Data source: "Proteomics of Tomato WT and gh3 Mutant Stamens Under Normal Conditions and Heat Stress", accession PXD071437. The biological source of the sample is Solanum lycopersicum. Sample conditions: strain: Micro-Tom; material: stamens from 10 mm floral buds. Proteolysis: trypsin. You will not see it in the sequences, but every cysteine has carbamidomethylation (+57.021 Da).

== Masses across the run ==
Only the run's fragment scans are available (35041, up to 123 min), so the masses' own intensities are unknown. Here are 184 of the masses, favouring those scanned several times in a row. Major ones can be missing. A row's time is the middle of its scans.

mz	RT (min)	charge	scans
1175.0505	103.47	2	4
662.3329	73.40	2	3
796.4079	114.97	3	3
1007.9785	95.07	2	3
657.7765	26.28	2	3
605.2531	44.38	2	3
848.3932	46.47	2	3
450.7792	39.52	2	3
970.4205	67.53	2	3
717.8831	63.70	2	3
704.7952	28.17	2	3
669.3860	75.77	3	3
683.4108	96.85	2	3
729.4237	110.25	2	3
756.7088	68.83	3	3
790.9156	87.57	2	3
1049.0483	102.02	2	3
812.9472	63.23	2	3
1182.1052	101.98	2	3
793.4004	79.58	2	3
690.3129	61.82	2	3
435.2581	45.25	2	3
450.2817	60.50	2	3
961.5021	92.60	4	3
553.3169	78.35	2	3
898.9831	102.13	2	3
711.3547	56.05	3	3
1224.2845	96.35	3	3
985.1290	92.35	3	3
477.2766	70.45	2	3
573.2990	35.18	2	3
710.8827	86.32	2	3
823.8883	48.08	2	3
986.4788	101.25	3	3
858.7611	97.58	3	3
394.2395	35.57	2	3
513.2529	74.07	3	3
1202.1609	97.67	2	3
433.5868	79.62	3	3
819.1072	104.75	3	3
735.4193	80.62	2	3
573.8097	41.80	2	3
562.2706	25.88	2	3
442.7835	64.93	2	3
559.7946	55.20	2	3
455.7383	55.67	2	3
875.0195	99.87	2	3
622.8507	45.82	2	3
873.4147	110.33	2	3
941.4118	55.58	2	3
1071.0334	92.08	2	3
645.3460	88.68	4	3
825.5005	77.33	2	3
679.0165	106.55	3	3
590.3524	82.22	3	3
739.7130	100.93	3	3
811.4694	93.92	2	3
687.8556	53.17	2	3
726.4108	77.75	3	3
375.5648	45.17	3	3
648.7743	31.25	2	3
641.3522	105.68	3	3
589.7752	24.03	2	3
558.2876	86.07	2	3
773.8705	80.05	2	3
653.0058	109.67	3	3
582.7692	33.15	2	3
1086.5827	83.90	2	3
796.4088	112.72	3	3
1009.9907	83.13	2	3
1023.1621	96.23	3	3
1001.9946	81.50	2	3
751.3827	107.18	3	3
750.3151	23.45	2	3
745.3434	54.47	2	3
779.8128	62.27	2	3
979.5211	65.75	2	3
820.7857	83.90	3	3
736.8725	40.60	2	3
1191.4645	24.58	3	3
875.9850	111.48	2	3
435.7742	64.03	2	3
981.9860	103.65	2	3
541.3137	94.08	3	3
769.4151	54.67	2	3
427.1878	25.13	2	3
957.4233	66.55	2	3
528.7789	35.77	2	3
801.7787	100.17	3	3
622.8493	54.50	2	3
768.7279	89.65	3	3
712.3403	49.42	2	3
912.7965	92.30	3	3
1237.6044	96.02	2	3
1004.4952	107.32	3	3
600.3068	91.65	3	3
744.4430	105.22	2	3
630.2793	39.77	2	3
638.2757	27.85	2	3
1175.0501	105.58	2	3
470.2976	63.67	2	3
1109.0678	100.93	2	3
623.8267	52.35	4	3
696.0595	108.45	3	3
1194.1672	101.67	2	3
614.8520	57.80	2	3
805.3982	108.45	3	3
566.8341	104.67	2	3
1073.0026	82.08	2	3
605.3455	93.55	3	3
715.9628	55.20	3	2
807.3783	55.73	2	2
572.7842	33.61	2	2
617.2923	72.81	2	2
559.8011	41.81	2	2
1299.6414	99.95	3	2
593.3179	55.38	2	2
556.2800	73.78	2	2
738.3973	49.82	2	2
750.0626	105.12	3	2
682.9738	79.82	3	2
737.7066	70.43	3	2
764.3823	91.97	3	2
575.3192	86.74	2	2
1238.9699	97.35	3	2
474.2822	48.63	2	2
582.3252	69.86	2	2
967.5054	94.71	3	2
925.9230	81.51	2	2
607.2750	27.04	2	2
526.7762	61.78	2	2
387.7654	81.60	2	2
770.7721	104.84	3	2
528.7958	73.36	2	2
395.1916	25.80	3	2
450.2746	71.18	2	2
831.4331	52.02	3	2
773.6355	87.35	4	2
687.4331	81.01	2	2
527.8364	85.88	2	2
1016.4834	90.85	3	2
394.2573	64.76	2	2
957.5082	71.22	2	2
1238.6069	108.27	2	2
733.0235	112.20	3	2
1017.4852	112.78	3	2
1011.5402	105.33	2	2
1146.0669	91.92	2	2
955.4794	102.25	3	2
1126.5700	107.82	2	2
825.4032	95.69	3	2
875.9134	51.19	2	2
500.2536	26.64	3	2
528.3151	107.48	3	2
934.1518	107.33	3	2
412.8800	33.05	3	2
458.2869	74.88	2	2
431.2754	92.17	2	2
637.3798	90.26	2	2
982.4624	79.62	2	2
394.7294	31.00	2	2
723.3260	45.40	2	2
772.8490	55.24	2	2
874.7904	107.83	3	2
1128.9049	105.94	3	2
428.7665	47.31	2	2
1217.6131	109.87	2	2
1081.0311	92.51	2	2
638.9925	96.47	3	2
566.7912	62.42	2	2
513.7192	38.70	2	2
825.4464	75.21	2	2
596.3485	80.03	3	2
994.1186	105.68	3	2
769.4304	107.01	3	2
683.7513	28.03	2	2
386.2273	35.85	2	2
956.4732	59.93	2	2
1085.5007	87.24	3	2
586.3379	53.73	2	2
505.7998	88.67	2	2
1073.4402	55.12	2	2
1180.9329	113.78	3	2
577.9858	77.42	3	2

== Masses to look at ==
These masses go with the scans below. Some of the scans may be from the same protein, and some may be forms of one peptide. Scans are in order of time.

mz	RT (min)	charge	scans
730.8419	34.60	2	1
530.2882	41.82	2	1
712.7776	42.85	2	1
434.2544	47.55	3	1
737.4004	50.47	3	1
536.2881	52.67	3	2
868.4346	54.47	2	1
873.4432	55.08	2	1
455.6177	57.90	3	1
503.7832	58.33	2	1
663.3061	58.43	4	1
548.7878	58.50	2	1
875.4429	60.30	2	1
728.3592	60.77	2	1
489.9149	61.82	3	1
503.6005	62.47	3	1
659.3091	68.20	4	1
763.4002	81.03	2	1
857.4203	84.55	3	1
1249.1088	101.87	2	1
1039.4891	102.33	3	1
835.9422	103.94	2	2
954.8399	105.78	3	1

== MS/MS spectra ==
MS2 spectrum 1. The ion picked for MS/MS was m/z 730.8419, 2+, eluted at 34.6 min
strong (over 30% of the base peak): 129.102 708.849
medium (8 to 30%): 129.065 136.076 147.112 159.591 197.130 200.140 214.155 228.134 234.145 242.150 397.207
First choice: QLAEM(+15.99)M(+15.99)TQVYSK (highly likely, 90%)
Source protein: a variant or close relative of NAD-dependent epimerase/dehydratase domain-containing protein (A0A3Q7JP21)
Annotation: y1 = 147.112, y2 = 234.145, y3 = 397.207, b2 = 242.150, y1-H2O = 129.102, a2 = 214.155, imm. Y = 136.076

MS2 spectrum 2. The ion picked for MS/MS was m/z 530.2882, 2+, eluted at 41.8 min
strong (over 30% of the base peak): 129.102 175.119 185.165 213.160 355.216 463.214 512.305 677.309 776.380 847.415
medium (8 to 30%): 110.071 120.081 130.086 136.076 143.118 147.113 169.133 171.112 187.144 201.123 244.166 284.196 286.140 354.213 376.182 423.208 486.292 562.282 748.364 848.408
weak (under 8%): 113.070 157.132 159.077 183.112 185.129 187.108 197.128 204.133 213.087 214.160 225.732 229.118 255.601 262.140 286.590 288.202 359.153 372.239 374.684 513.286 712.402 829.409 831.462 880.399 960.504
First choice: VLAVDVSNDK (almost certain, 99%)
Source protein: a variant or close relative of NAD-dependent epimerase/dehydratase domain-containing protein (A0A3Q7JP21)
Annotation: y1 = 147.113, y2 = 262.140, y3 = 376.182, y4 = 463.214, y5 = 562.282, y6 = 677.309, y7 = 776.380, y8 = 847.415, y9 = 960.504, b2 = 213.160, b3 = 284.196, y1-H2O = 129.102, y1-NH3 = 130.086, y3-NH3 = 359.153, y8-H2O = 829.409, a2 = 185.165, int(AV-CO) = 143.118, int(LA-CO) = 157.132, int(AV) = 171.112, int(LA) = 185.129, int(VS) = 187.108, int(AVD) = 286.140

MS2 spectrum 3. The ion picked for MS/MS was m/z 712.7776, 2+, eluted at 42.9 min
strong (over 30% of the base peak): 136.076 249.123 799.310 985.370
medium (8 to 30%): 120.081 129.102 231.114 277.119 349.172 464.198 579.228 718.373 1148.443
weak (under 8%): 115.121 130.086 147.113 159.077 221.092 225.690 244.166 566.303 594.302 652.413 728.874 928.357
First choice: EFYGEGYDDSDK (almost certain, 99%)
Source protein: NAD-dependent epimerase/dehydratase domain-containing protein (A0A3Q7JP21)
Annotation: y1 = 147.113, y3 = 349.172, y4 = 464.198, y5 = 579.228, y7 = 799.310, y8 = 928.357, y9 = 985.370, y10 = 1148.443, b2 = 277.119, y1-H2O = 129.102, y1-NH3 = 130.086, a2 = 249.123, int(YG) = 221.092, imm. F = 120.081, imm. Y = 136.076

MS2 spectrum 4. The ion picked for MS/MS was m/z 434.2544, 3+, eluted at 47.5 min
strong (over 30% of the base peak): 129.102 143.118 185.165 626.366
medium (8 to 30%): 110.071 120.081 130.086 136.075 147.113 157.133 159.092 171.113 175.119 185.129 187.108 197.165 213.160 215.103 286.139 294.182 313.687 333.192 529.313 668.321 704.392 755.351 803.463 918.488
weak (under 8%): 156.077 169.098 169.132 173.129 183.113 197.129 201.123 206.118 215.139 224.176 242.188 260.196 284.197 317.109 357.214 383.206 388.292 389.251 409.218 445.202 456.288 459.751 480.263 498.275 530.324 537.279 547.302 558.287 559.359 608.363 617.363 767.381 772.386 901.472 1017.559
Against scan 2, this peptide measures about 241.18 Da heavier. Recurring here: scan 2's b2, b3 and y1. Moved by the same mass: scan 2's y3 to 617.363 (y5 here), y4 to 704.392 (y6 here), y5 to 803.463 (y7 here), y6 to 918.488 (y8 here), y7 to 1017.559 (y9 here).
First choice: VLAVDVSNDKIK (almost certain, 99%)
Source protein: a variant or close relative of NAD-dependent epimerase/dehydratase domain-containing protein (A0A3Q7JP21)
Annotation: y1 = 147.113, y2 = 260.196, y3 = 388.292, y5 = 617.363, y6 = 704.392, y7 = 803.463, y8 = 918.488, y8^2 = 459.751, y9 = 1017.559, b2 = 213.160, b3 = 284.197, y1-H2O = 129.102, y1-NH3 = 130.086, y2-H2O = 242.188, y8-NH3 = 901.472, a2 = 185.165, int(AVD) = 286.139, int(SND) = 317.109, int(DKI) = 357.214, int(SNDK) = 445.202

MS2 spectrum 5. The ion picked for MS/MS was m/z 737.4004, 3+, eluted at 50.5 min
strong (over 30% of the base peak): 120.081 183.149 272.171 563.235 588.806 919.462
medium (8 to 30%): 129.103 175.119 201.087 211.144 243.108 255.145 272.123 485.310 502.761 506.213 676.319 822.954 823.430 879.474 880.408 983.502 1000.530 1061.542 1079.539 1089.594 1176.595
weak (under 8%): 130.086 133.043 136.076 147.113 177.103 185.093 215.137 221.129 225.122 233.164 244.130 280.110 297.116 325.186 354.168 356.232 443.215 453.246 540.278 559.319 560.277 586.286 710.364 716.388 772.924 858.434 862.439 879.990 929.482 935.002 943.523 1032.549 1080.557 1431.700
First choice: PINQITIGSHEELRHPGALK (highly likely, 90%)
Source protein: RT-TIP (LOC778315, Q53U42)
Annotation: y1 = 147.113, y5 = 485.310, y15^2 = 822.954, y16^2 = 879.474, y17^2 = 943.523, y18^2 = 1000.530, b2 = 211.144, b3 = 325.186, b4 = 453.246, b19^2 = 1032.549, y1-H2O = 129.103, y1-NH3 = 130.086, y17-NH3^2 = 935.002, a2 = 183.149

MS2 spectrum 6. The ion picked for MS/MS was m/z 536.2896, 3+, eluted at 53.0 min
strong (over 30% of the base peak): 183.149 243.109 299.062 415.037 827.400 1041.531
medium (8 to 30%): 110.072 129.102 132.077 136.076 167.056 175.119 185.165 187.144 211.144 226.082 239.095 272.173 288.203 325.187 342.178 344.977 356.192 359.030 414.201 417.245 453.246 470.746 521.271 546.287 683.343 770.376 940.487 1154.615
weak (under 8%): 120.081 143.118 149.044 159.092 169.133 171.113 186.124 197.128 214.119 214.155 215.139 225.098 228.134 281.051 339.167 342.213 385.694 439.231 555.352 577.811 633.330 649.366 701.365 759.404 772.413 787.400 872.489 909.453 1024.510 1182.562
Compared with scan 5, this peptide measures about 603.33 Da lighter. Recurring here: scan 5's b2, b3 and b4. Shifted by that mass, divided by the ion's charge: scan 5's y16^2 to 577.811 (y10^2 here).
First choice: PINQITIGSHEELR (almost certain, 99%)
Source protein: RT-TIP (LOC778315, Q53U42)
Annotation: y1 = 175.119, y2 = 288.203, y3 = 417.245, y4 = 546.287, y5 = 683.343, y5^2 = 342.178, y6 = 770.376, y6^2 = 385.694, y7 = 827.400, y7^2 = 414.201, y8 = 940.487, y8^2 = 470.746, y9 = 1041.531, y9^2 = 521.271, y10 = 1154.615, y10^2 = 577.811, b2 = 211.144, b3 = 325.187, b4 = 453.246, y9-NH3 = 1024.510, y11-NH3^2 = 633.330, b6-H2O = 649.366, a2 = 183.149, int(IG-CO) = 143.118, int(IG) = 171.113, int(IT-CO) = 187.144, int(IT-H2O) = 197.128, int(IT) = 215.139, int(SH) = 225.098, int(IN) = 228.134, int(NQ) = 243.109, int(INQ) = 356.192, imm. H = 110.072

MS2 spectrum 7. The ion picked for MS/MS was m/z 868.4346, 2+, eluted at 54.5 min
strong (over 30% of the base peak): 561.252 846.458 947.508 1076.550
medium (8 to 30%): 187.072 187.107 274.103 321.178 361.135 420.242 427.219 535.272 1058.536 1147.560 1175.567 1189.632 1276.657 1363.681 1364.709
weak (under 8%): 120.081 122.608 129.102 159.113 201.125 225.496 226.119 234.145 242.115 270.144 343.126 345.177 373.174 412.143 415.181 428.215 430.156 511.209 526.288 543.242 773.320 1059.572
First choice: VSGESSIETPTIDVSSK (almost certain, 99%)
Source protein: NAD-dependent epimerase/dehydratase domain-containing protein (A0A3Q7JP21)
Annotation: y2 = 234.145, y3 = 321.178, y4 = 420.242, y5 = 535.272, y8 = 846.458, y9 = 947.508, y10 = 1076.550, y11 = 1189.632, y12 = 1276.657, y13 = 1363.681, b2 = 187.107, b4 = 373.174, y1-H2O = 129.102, y10-H2O = 1058.536, b3-H2O = 226.119, a2 = 159.113, a4 = 345.177, int(GE) = 187.072, int(SI) = 201.125, int(SGE) = 274.103, int(SGES) = 361.135, int(PTID) = 427.219, int(PTIDV) = 526.288

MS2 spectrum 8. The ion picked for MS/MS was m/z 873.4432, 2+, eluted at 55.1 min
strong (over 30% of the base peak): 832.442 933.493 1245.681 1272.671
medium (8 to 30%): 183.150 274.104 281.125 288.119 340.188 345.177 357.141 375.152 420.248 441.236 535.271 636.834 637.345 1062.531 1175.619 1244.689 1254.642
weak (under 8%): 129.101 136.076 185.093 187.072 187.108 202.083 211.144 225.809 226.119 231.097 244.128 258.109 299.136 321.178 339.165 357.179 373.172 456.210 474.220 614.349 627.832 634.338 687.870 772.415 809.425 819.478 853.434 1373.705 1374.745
First choice: VSGETPLETPTVDVSSK (almost certain, 99%)
Source protein: a variant or close relative of NAD-dependent epimerase/dehydratase domain-containing protein (A0A3Q7JP21)
Annotation: y3 = 321.178, y4 = 420.248, y5 = 535.271, y6 = 634.338, y8 = 832.442, y9 = 933.493, y10 = 1062.531, y11 = 1175.619, y12 = 1272.671, y12^2 = 636.834, y13 = 1373.705, b2 = 187.108, b3 = 244.128, b4 = 373.172, b5 = 474.220, y1-H2O = 129.101, y12-H2O = 1254.642, y12-H2O^2 = 627.832, b3-H2O = 226.119, b5-H2O = 456.210, a4 = 345.177, int(PL-CO) = 183.150, int(GE) = 187.072, int(PL) = 211.144, int(ET) = 231.097, int(SGE) = 274.104, int(GET) = 288.119, int(PLE) = 340.188, int(SGET) = 375.152, int(ETPL) = 441.236

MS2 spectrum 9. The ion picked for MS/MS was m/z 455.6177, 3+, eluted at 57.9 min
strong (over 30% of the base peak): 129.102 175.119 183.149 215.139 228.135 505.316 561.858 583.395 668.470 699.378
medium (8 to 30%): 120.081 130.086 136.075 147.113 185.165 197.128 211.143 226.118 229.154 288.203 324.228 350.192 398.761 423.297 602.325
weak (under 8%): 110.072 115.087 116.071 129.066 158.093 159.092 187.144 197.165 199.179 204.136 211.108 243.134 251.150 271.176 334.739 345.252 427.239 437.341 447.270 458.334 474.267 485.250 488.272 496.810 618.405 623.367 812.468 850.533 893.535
First choice: ELLVNGRPVVIR (almost certain, 99%)
Source protein: beta-galactosidase (A0A3Q7HJ31)
Annotation: y1 = 175.119, y2 = 288.203, y5 = 583.395, y7^2 = 398.761, y9^2 = 505.316, y10^2 = 561.858, y11^2 = 618.405, b2 = 243.134, y1-NH3 = 158.093, y2-NH3 = 271.176, y8-NH3 = 893.535, y8-NH3^2 = 447.270, a2 = 215.139, int(VNGR) = 427.239

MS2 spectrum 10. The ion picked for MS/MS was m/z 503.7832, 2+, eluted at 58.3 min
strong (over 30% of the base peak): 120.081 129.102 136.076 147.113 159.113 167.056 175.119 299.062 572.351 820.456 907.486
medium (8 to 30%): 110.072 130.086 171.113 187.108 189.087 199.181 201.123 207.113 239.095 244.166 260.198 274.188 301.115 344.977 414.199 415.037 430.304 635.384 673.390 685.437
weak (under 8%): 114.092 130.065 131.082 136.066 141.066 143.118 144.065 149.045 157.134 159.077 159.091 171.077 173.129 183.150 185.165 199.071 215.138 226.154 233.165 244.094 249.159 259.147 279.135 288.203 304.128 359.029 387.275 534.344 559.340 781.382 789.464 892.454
First choice: VSFNEGIIK (almost certain, 99%)
Source protein: beta-galactosidase (A0A3Q7HJ31)
Annotation: y1 = 147.113, y2 = 260.198, y4 = 430.304, y5 = 559.340, y6 = 673.390, y7 = 820.456, y8 = 907.486, b2 = 187.108, y1-H2O = 129.102, y1-NH3 = 130.086, a2 = 159.113, int(NEG) = 301.115, int(NEGI) = 414.199, imm. F = 120.081

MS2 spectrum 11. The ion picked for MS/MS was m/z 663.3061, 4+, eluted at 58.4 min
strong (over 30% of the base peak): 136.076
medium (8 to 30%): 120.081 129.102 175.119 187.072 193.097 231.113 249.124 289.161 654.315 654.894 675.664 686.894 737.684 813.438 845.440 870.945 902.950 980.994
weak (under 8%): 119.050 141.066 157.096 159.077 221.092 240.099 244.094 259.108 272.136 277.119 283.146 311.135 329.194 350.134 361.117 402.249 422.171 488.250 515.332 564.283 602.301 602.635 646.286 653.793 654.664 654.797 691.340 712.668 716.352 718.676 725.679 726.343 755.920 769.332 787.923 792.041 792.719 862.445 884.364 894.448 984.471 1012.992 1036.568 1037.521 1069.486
First choice: EFYGEGYDDSDKRIPDM(+15.99)TIINR (almost certain, 99%)
Source protein: NAD-dependent epimerase/dehydratase domain-containing protein (A0A3Q7JP21)
Annotation: y1 = 175.119, y2 = 289.161, y3 = 402.249, y4 = 515.332, y8^2 = 488.250, y11^2 = 686.894, y13^2 = 787.923, y14^2 = 845.440, y15^2 = 902.950, y15^3 = 602.301, y16^2 = 984.471, y17^2 = 1012.992, y17^3 = 675.664, y18^3 = 718.676, y19^3 = 737.684, y20^3 = 792.041, b2 = 277.119, y2-NH3 = 272.136, y11-CH4SO^2 = 654.894, y13-CH4SO^2 = 755.920, y14-CH4SO^2 = 813.438, y15-CH4SO^2 = 870.945, y17-CH4SO^2 = 980.994, b2-H2O = 259.108, b3-H2O = 422.171, a2 = 249.124, int(GE-CO) = 159.077, int(GE) = 187.072, int(YG-CO) = 193.097, int(YG) = 221.092, int(GEG) = 244.094, int(YGE) = 350.134, imm. F = 120.081, imm. Y = 136.076, y15^3 isotope = 602.635

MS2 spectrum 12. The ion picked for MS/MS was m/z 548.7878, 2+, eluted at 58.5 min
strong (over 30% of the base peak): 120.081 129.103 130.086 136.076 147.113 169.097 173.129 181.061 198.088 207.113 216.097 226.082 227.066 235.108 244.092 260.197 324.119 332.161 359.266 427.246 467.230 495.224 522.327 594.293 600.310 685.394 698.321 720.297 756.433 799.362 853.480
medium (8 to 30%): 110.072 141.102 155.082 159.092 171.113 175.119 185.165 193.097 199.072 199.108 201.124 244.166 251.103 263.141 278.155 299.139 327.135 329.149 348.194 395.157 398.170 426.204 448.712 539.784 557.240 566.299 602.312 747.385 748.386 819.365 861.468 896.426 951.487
First choice: QDPAYYVLK (almost certain, 99%)
Source protein: NAD-dependent epimerase/dehydratase domain-containing protein (A0A3Q7JP21)
Annotation: y1 = 147.113, y2 = 260.197, y3 = 359.266, y4 = 522.327, y5 = 685.394, y6 = 756.433, y7 = 853.480, y7^2 = 427.246, b2 = 244.092, y1-H2O = 129.103, y1-NH3 = 130.086, y8-NH3 = 951.487, b2-H2O = 226.082, b2-NH3 = 227.066, b3-NH3 = 324.119, b4-NH3 = 395.157, b5-H2O = 557.240, b6-H2O = 720.297, b7-H2O = 819.365, a2 = 216.097, prec-H2O^2 = 539.784, int(PA-CO) = 141.102, int(PA) = 169.097, int(AY-CO) = 207.113, int(AY) = 235.108, int(YV) = 263.141, int(YY-CO) = 299.139, int(YY) = 327.135, int(PAY) = 332.161, int(AYY) = 398.170, int(YYV) = 426.204, int(PAYY) = 495.224, int(PAYYV) = 594.293, imm. Y = 136.076

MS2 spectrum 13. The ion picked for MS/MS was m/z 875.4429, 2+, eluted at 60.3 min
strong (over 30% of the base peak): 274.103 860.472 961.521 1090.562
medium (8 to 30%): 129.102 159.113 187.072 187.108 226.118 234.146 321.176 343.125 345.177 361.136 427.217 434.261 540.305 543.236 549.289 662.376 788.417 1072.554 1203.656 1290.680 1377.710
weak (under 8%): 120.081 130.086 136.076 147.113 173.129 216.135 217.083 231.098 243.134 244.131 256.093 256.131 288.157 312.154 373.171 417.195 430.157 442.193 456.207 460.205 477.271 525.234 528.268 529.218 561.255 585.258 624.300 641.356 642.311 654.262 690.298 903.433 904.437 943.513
First choice: VSGESSLETPTIDISSK (almost certain, 99%)
Source protein: a variant or close relative of NAD-dependent epimerase/dehydratase domain-containing protein (A0A3Q7JP21)
Annotation: y1 = 147.113, y2 = 234.146, y3 = 321.176, y4 = 434.261, y5 = 549.289, y6 = 662.376, y8 = 860.472, y9 = 961.521, y10 = 1090.562, y11 = 1203.656, y12 = 1290.680, y13 = 1377.710, b2 = 187.108, b3 = 244.131, b4 = 373.171, b5 = 460.205, y1-H2O = 129.102, y1-NH3 = 130.086, y9-H2O = 943.513, y10-H2O = 1072.554, b3-H2O = 226.118, b5-H2O = 442.193, b7-H2O = 642.311, a2 = 159.113, a3 = 216.135, a4 = 345.177, int(GE) = 187.072, int(ES) = 217.083, int(ET) = 231.098, int(LE) = 243.134, int(SGE-H2O) = 256.093, int(SGE) = 274.103, int(SSL) = 288.157, int(SGES) = 361.136, int(ESSL) = 417.195, int(PTID) = 427.217, int(PTIDI) = 540.305

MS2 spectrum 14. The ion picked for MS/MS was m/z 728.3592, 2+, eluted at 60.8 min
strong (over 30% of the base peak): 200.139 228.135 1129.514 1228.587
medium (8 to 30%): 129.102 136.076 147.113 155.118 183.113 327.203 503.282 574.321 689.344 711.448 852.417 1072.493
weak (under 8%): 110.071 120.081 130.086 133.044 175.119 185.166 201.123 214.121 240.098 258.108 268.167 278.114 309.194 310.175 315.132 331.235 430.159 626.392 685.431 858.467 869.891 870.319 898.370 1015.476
First choice: NLVGGYYDAGDAIK (almost certain, 99%)
Source protein: Endoglucanase (Cel3, O04890)
Annotation: y1 = 147.113, y3 = 331.235, y5 = 503.282, y6 = 574.321, y7 = 689.344, y8 = 852.417, y9 = 1015.476, y10 = 1072.493, y11 = 1129.514, y12 = 1228.587, b2 = 228.135, b3 = 327.203, y1-H2O = 129.102, y1-NH3 = 130.086, b3-H2O = 309.194, b3-NH3 = 310.175, a2 = 200.139, int(VGG) = 214.121, int(GGY) = 278.114, int(AGDA) = 315.132, imm. Y = 136.076

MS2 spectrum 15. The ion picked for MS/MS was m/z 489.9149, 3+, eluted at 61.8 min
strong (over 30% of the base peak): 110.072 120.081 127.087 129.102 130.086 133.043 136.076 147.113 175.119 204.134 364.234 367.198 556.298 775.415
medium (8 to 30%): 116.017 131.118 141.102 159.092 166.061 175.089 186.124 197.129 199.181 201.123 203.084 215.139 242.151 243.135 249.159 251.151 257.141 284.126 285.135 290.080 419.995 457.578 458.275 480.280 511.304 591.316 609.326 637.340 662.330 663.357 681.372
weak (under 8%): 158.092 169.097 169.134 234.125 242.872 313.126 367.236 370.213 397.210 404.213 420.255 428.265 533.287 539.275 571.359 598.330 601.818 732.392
First choice: LIHFSTCEIYGK (almost certain, 98%)
Source protein: a variant or close relative of NAD-dependent epimerase/dehydratase domain-containing protein (A0A3Q7JP21)
Annotation: y1 = 147.113, y2 = 204.134, y3 = 367.198, y4 = 480.280, y5 = 609.326, b3 = 364.234, b4 = 511.304, b5 = 598.330, y1-H2O = 129.102, y1-NH3 = 130.086, y2-H2O = 186.124, y5-H2O = 591.316, b6-H2O = 681.372, a2 = 199.181, int(EI-CO) = 215.139, int(EI) = 243.135, int(IH) = 251.151, int(HF-CO) = 257.141, int(HF) = 285.135, int(CE) = 290.080, imm. H = 110.072, imm. F = 120.081, imm. C(cam) = 133.043, imm. Y = 136.076

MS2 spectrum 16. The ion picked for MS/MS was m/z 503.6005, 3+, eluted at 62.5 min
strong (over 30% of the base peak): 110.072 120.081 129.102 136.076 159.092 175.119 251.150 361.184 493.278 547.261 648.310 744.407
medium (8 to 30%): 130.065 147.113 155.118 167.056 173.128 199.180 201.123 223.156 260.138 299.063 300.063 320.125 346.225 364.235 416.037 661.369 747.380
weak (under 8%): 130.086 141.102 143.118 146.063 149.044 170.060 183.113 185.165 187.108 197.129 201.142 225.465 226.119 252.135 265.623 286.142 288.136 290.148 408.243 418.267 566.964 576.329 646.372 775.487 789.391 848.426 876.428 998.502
First choice: HLLEPATVTWADR (almost certain, 99%)
Source protein: NAD-dependent epimerase/dehydratase domain-containing protein (A0A3Q7JP21)
Annotation: y1 = 175.119, y2 = 290.148, y3 = 361.184, y4 = 547.261, y5 = 648.310, y6 = 747.380, y7 = 848.426, b2 = 251.150, b3 = 364.235, b4 = 493.278, b6 = 661.369, y4-NH3^2 = 265.623, y9-H2O = 998.502, b3-H2O = 346.225, b7-H2O = 744.407, a2 = 223.156, int(TV-CO) = 173.128, int(TV-H2O) = 183.113, int(TV) = 201.123, int(TW-CO) = 260.138, int(TW) = 288.136, imm. H = 110.072, imm. W = 159.092

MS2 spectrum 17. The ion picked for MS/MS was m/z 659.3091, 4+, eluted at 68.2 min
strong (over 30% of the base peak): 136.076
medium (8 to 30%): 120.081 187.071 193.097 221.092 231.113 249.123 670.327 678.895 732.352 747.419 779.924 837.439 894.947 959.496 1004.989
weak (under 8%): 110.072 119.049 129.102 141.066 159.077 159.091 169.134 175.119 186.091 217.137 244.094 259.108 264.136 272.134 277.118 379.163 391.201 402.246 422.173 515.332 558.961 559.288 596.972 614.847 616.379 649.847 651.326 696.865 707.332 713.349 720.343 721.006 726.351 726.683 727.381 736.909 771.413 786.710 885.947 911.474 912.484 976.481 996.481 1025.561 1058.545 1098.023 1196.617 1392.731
Relative to scan 11, the neutral mass is about 15.99 Da lighter. The peaks in common include scan 11's b2, y1, y3 and y4. Moved by the same mass, divided by the ion's charge: scan 11's y11^2 to 678.895, y13^2 to 779.924, y14^2 to 837.439, y15^2 to 894.947, y15^3 to 596.972.
First choice: EFYGEGYDDSDKRIPDMTIINR (almost certain, 99%)
Source protein: NAD-dependent epimerase/dehydratase domain-containing protein (A0A3Q7JP21)
Annotation: y1 = 175.119, y3 = 402.246, y4 = 515.332, y5 = 616.379, y6 = 747.419, y8 = 959.496, y10^2 = 614.847, y11^2 = 678.895, y13^2 = 779.924, y14^2 = 837.439, y15^2 = 894.947, y15^3 = 596.972, y16^2 = 976.481, y16^3 = 651.326, y17^2 = 1004.989, y17^3 = 670.327, y18^3 = 713.349, y19^2 = 1098.023, y19^3 = 732.352, y20^3 = 786.710, b2 = 277.118, y2-NH3 = 272.134, y13-NH3^2 = 771.413, y15-H2O^2 = 885.947, y17-NH3^2 = 996.481, b2-H2O = 259.108, b3-H2O = 422.173, a2 = 249.123, int(GE-CO) = 159.077, int(GE) = 187.071, int(YG-CO) = 193.097, int(YG) = 221.092, int(GEG) = 244.094, imm. F = 120.081, imm. Y = 136.076

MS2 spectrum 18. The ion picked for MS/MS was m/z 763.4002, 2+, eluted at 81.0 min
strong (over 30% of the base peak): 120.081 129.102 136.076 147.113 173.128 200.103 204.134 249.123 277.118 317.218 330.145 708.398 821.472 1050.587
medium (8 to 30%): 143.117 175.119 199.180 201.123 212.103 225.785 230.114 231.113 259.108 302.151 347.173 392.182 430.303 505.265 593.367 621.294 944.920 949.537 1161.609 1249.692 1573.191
First choice: EFAQTQIDYILGK (almost certain, 99%)
Source protein: a variant or close relative of Endoglucanase (Cel3, O04890)
Annotation: y1 = 147.113, y2 = 204.134, y3 = 317.218, y4 = 430.303, y5 = 593.367, y6 = 708.398, y7 = 821.472, y8 = 949.537, y9 = 1050.587, y11 = 1249.692, b2 = 277.118, y1-H2O = 129.102, y10-NH3 = 1161.609, b2-H2O = 259.108, b3-H2O = 330.145, a2 = 249.123, int(AQ) = 200.103, int(QT-H2O) = 212.103, int(QT) = 230.114, int(FAQ) = 347.173, int(IDY) = 392.182, int(IDYI) = 505.265, imm. F = 120.081, imm. Y = 136.076

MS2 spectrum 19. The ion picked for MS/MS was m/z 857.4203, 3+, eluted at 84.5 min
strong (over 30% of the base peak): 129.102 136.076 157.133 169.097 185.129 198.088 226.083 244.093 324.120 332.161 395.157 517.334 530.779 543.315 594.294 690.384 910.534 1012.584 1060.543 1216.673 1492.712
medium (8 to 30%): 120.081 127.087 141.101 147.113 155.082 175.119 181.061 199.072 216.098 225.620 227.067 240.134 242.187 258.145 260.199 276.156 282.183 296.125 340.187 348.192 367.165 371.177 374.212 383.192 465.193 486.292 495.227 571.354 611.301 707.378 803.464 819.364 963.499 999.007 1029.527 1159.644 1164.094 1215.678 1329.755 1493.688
Compared with scan 12, the neutral mass is about 1473.68 Da heavier. The peaks in common include scan 12's b2 and y1. Shifted by that mass, divided by the ion's charge: that scan's y7^2 to 1164.094 (y20^2 here).
First choice: QDPAYYVLKEDTSPCIFGPIEK (highly likely, 90%)
Source protein: NAD-dependent epimerase/dehydratase domain-containing protein (A0A3Q7JP21)
Annotation: y1 = 147.113, y2 = 276.156, y4 = 486.292, y5 = 543.315, y6 = 690.384, y7 = 803.464, y8 = 963.499, y9 = 1060.543, y9^2 = 530.779, y13 = 1492.712, y20^2 = 1164.094, b2 = 244.093, y1-H2O = 129.102, y2-H2O = 258.145, b2-H2O = 226.083, b2-NH3 = 227.067, b3-NH3 = 324.120, b4-NH3 = 395.157, b7-H2O = 819.364, b13-NH3 = 1493.688, a2 = 216.098, int(GP-CO) = 127.087, int(PA-CO) = 141.101, int(GP) = 155.082, int(PA) = 169.097, int(LK) = 242.187, int(PAY) = 332.161, int(PIE) = 340.187, int(PCI) = 371.177, int(PAYY) = 495.227, int(PAYYV) = 594.294, int(PAYYVL) = 707.378, imm. F = 120.081, imm. Y = 136.076

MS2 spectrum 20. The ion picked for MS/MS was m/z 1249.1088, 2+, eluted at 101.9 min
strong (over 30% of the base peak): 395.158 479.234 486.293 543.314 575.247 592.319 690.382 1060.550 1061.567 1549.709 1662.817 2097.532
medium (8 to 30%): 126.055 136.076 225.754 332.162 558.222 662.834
First choice: QDPAYFLLSEDASPCIFGPIEK (highly likely, 90%)
Source protein: a variant or close relative of NAD-dependent epimerase/dehydratase domain-containing protein (A0A3Q7JP21)
Annotation: y4 = 486.293, y5 = 543.314, y6 = 690.382, y9 = 1060.550, y14 = 1549.709, y15 = 1662.817, b5 = 575.247, b4-NH3 = 395.158, b5-NH3 = 558.222, int(PAY) = 332.162, imm. Y = 136.076

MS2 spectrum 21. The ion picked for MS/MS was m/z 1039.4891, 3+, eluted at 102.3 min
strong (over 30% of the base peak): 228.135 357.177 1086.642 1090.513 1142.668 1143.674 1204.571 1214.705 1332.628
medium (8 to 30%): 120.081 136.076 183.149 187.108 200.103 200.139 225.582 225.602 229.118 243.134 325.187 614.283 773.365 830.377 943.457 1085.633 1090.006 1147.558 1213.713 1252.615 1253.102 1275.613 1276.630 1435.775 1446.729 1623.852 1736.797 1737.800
First choice: VDLDGNPINPMTICMIGAGGFIGSHLCEK (highly likely, 90%)
Source protein: a variant or close relative of NAD-dependent epimerase/dehydratase domain-containing protein (A0A3Q7JP21)
Annotation: y6 = 773.365, y7 = 830.377, y8 = 943.457, y9 = 1090.513, y10 = 1147.558, y11 = 1204.571, y12 = 1275.613, y13 = 1332.628, y16 = 1736.797, y20^2 = 1090.006, b6 = 614.283, a2 = 187.108, int(NPI) = 325.187, imm. F = 120.081, y16 isotope = 1737.800

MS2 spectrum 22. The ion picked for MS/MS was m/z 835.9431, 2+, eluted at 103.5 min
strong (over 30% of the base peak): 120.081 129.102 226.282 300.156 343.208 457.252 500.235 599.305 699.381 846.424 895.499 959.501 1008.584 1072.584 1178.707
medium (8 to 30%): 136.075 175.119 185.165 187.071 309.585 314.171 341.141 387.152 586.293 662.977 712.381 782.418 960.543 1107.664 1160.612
First choice: DAIEAVLLM(+15.99)IENPAR (almost certain, 99%)
Source protein: NAD-dependent epimerase/dehydratase domain-containing protein (A0A3Q7JP21)
Annotation: y1 = 175.119, y3 = 343.208, y4 = 457.252, y5 = 586.293, y6 = 699.381, y7 = 846.424, y8 = 959.501, y9 = 1072.584, b2 = 187.071, b3 = 300.156, b5 = 500.235, b6 = 599.305, b7 = 712.381, y7-CH4SO = 782.418, y8-CH4SO = 895.499, y9-CH4SO = 1008.584, int(AIE) = 314.171

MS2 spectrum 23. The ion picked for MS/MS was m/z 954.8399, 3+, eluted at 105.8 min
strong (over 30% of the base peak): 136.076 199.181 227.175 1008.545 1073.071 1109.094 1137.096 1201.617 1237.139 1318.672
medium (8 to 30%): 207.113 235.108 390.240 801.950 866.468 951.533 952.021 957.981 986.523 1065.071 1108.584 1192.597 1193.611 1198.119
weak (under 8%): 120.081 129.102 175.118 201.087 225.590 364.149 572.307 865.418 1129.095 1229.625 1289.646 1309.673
First choice: LIYAEGAENGLEFTIVRPFNWIGPR (almost certain, 99%)
Source protein: a variant or close relative of NAD-dependent epimerase/dehydratase domain-containing protein (A0A3Q7JP21)
Annotation: y1 = 175.118, y8 = 986.523, y13^2 = 801.950, y14^2 = 866.468, y16^2 = 951.533, y17^2 = 1008.545, y18^2 = 1073.071, y19^2 = 1108.584, y20^2 = 1137.096, y21^2 = 1201.617, y22^2 = 1237.139, y23^2 = 1318.672, b2 = 227.175, b3 = 390.240, y21-H2O^2 = 1192.597, y23-H2O^2 = 1309.673, b5-H2O = 572.307, a2 = 199.181, int(AE) = 201.087, int(YA-CO) = 207.113, int(YA) = 235.108, int(YAE) = 364.149, imm. F = 120.081, imm. Y = 136.076, y19^2 isotope = 1109.094

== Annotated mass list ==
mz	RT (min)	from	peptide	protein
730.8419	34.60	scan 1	QLAEM(+15.99)M(+15.99)TQVYSK	a variant or close relative of NAD-dependent epimerase/dehydratase domain-containing protein (A0A3Q7JP21)
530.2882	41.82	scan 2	VLAVDVSNDK	a variant or close relative of NAD-dependent epimerase/dehydratase domain-containing protein (A0A3Q7JP21)
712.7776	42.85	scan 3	EFYGEGYDDSDK	NAD-dependent epimerase/dehydratase domain-containing protein (A0A3Q7JP21)
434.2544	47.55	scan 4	VLAVDVSNDKIK	a variant or close relative of NAD-dependent epimerase/dehydratase domain-containing protein (A0A3Q7JP21)
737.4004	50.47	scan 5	PINQITIGSHEELRHPGALK	RT-TIP (Q53U42)
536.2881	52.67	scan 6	PINQITIGSHEELR	RT-TIP (Q53U42)
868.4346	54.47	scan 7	VSGESSIETPTIDVSSK	NAD-dependent epimerase/dehydratase domain-containing protein (A0A3Q7JP21)
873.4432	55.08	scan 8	VSGETPLETPTVDVSSK	a variant or close relative of NAD-dependent epimerase/dehydratase domain-containing protein (A0A3Q7JP21)
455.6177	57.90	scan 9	ELLVNGRPVVIR	beta-galactosidase (A0A3Q7HJ31)
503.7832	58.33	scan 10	VSFNEGIIK	beta-galactosidase (A0A3Q7HJ31)
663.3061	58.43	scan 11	EFYGEGYDDSDKRIPDM(+15.99)TIINR	NAD-dependent epimerase/dehydratase domain-containing protein (A0A3Q7JP21)
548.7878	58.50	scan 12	QDPAYYVLK	NAD-dependent epimerase/dehydratase domain-containing protein (A0A3Q7JP21)
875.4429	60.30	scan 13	VSGESSLETPTIDISSK	a variant or close relative of NAD-dependent epimerase/dehydratase domain-containing protein (A0A3Q7JP21)
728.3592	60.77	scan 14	NLVGGYYDAGDAIK	Cel3
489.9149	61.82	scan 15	LIHFSTCEIYGK	a variant or close relative of NAD-dependent epimerase/dehydratase domain-containing protein (A0A3Q7JP21)
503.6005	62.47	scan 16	HLLEPATVTWADR	NAD-dependent epimerase/dehydratase domain-containing protein (A0A3Q7JP21)
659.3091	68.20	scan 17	EFYGEGYDDSDKRIPDMTIINR	NAD-dependent epimerase/dehydratase domain-containing protein (A0A3Q7JP21)
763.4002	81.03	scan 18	EFAQTQIDYILGK	a variant or close relative of Cel3
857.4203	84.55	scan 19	QDPAYYVLKEDTSPCIFGPIEK	NAD-dependent epimerase/dehydratase domain-containing protein (A0A3Q7JP21)
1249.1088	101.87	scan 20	QDPAYFLLSEDASPCIFGPIEK	a variant or close relative of NAD-dependent epimerase/dehydratase domain-containing protein (A0A3Q7JP21)
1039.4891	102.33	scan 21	VDLDGNPINPMTICMIGAGGFIGSHLCEK	a variant or close relative of NAD-dependent epimerase/dehydratase domain-containing protein (A0A3Q7JP21)
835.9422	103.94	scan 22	DAIEAVLLM(+15.99)IENPAR	NAD-dependent epimerase/dehydratase domain-containing protein (A0A3Q7JP21)
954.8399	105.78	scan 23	LIYAEGAENGLEFTIVRPFNWIGPR	a variant or close relative of NAD-dependent epimerase/dehydratase domain-containing protein (A0A3Q7JP21)

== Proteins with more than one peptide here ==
- Scans 1, 2, 3, 4, 7, 8, 11, 12, 13, 15, 16, 17, 19, 20, 21, 22 and 23: 16 peptides of NAD-dependent epimerase/dehydratase domain-containing protein (A0A3Q7JP21) or of its close relatives.
- Scans 5 and 6: 2 peptides of RT-TIP (LOC778315, Q53U42). These scans cover residues 2-21 of its 250 residues.
- Scans 9 and 10: 2 peptides of beta-galactosidase (A0A3Q7HJ31). These scans cover residues 166-177 and 445-453 of its 881 residues.
- Scans 14 and 18: 2 peptides of Endoglucanase (Cel3, O04890) or of its close relatives.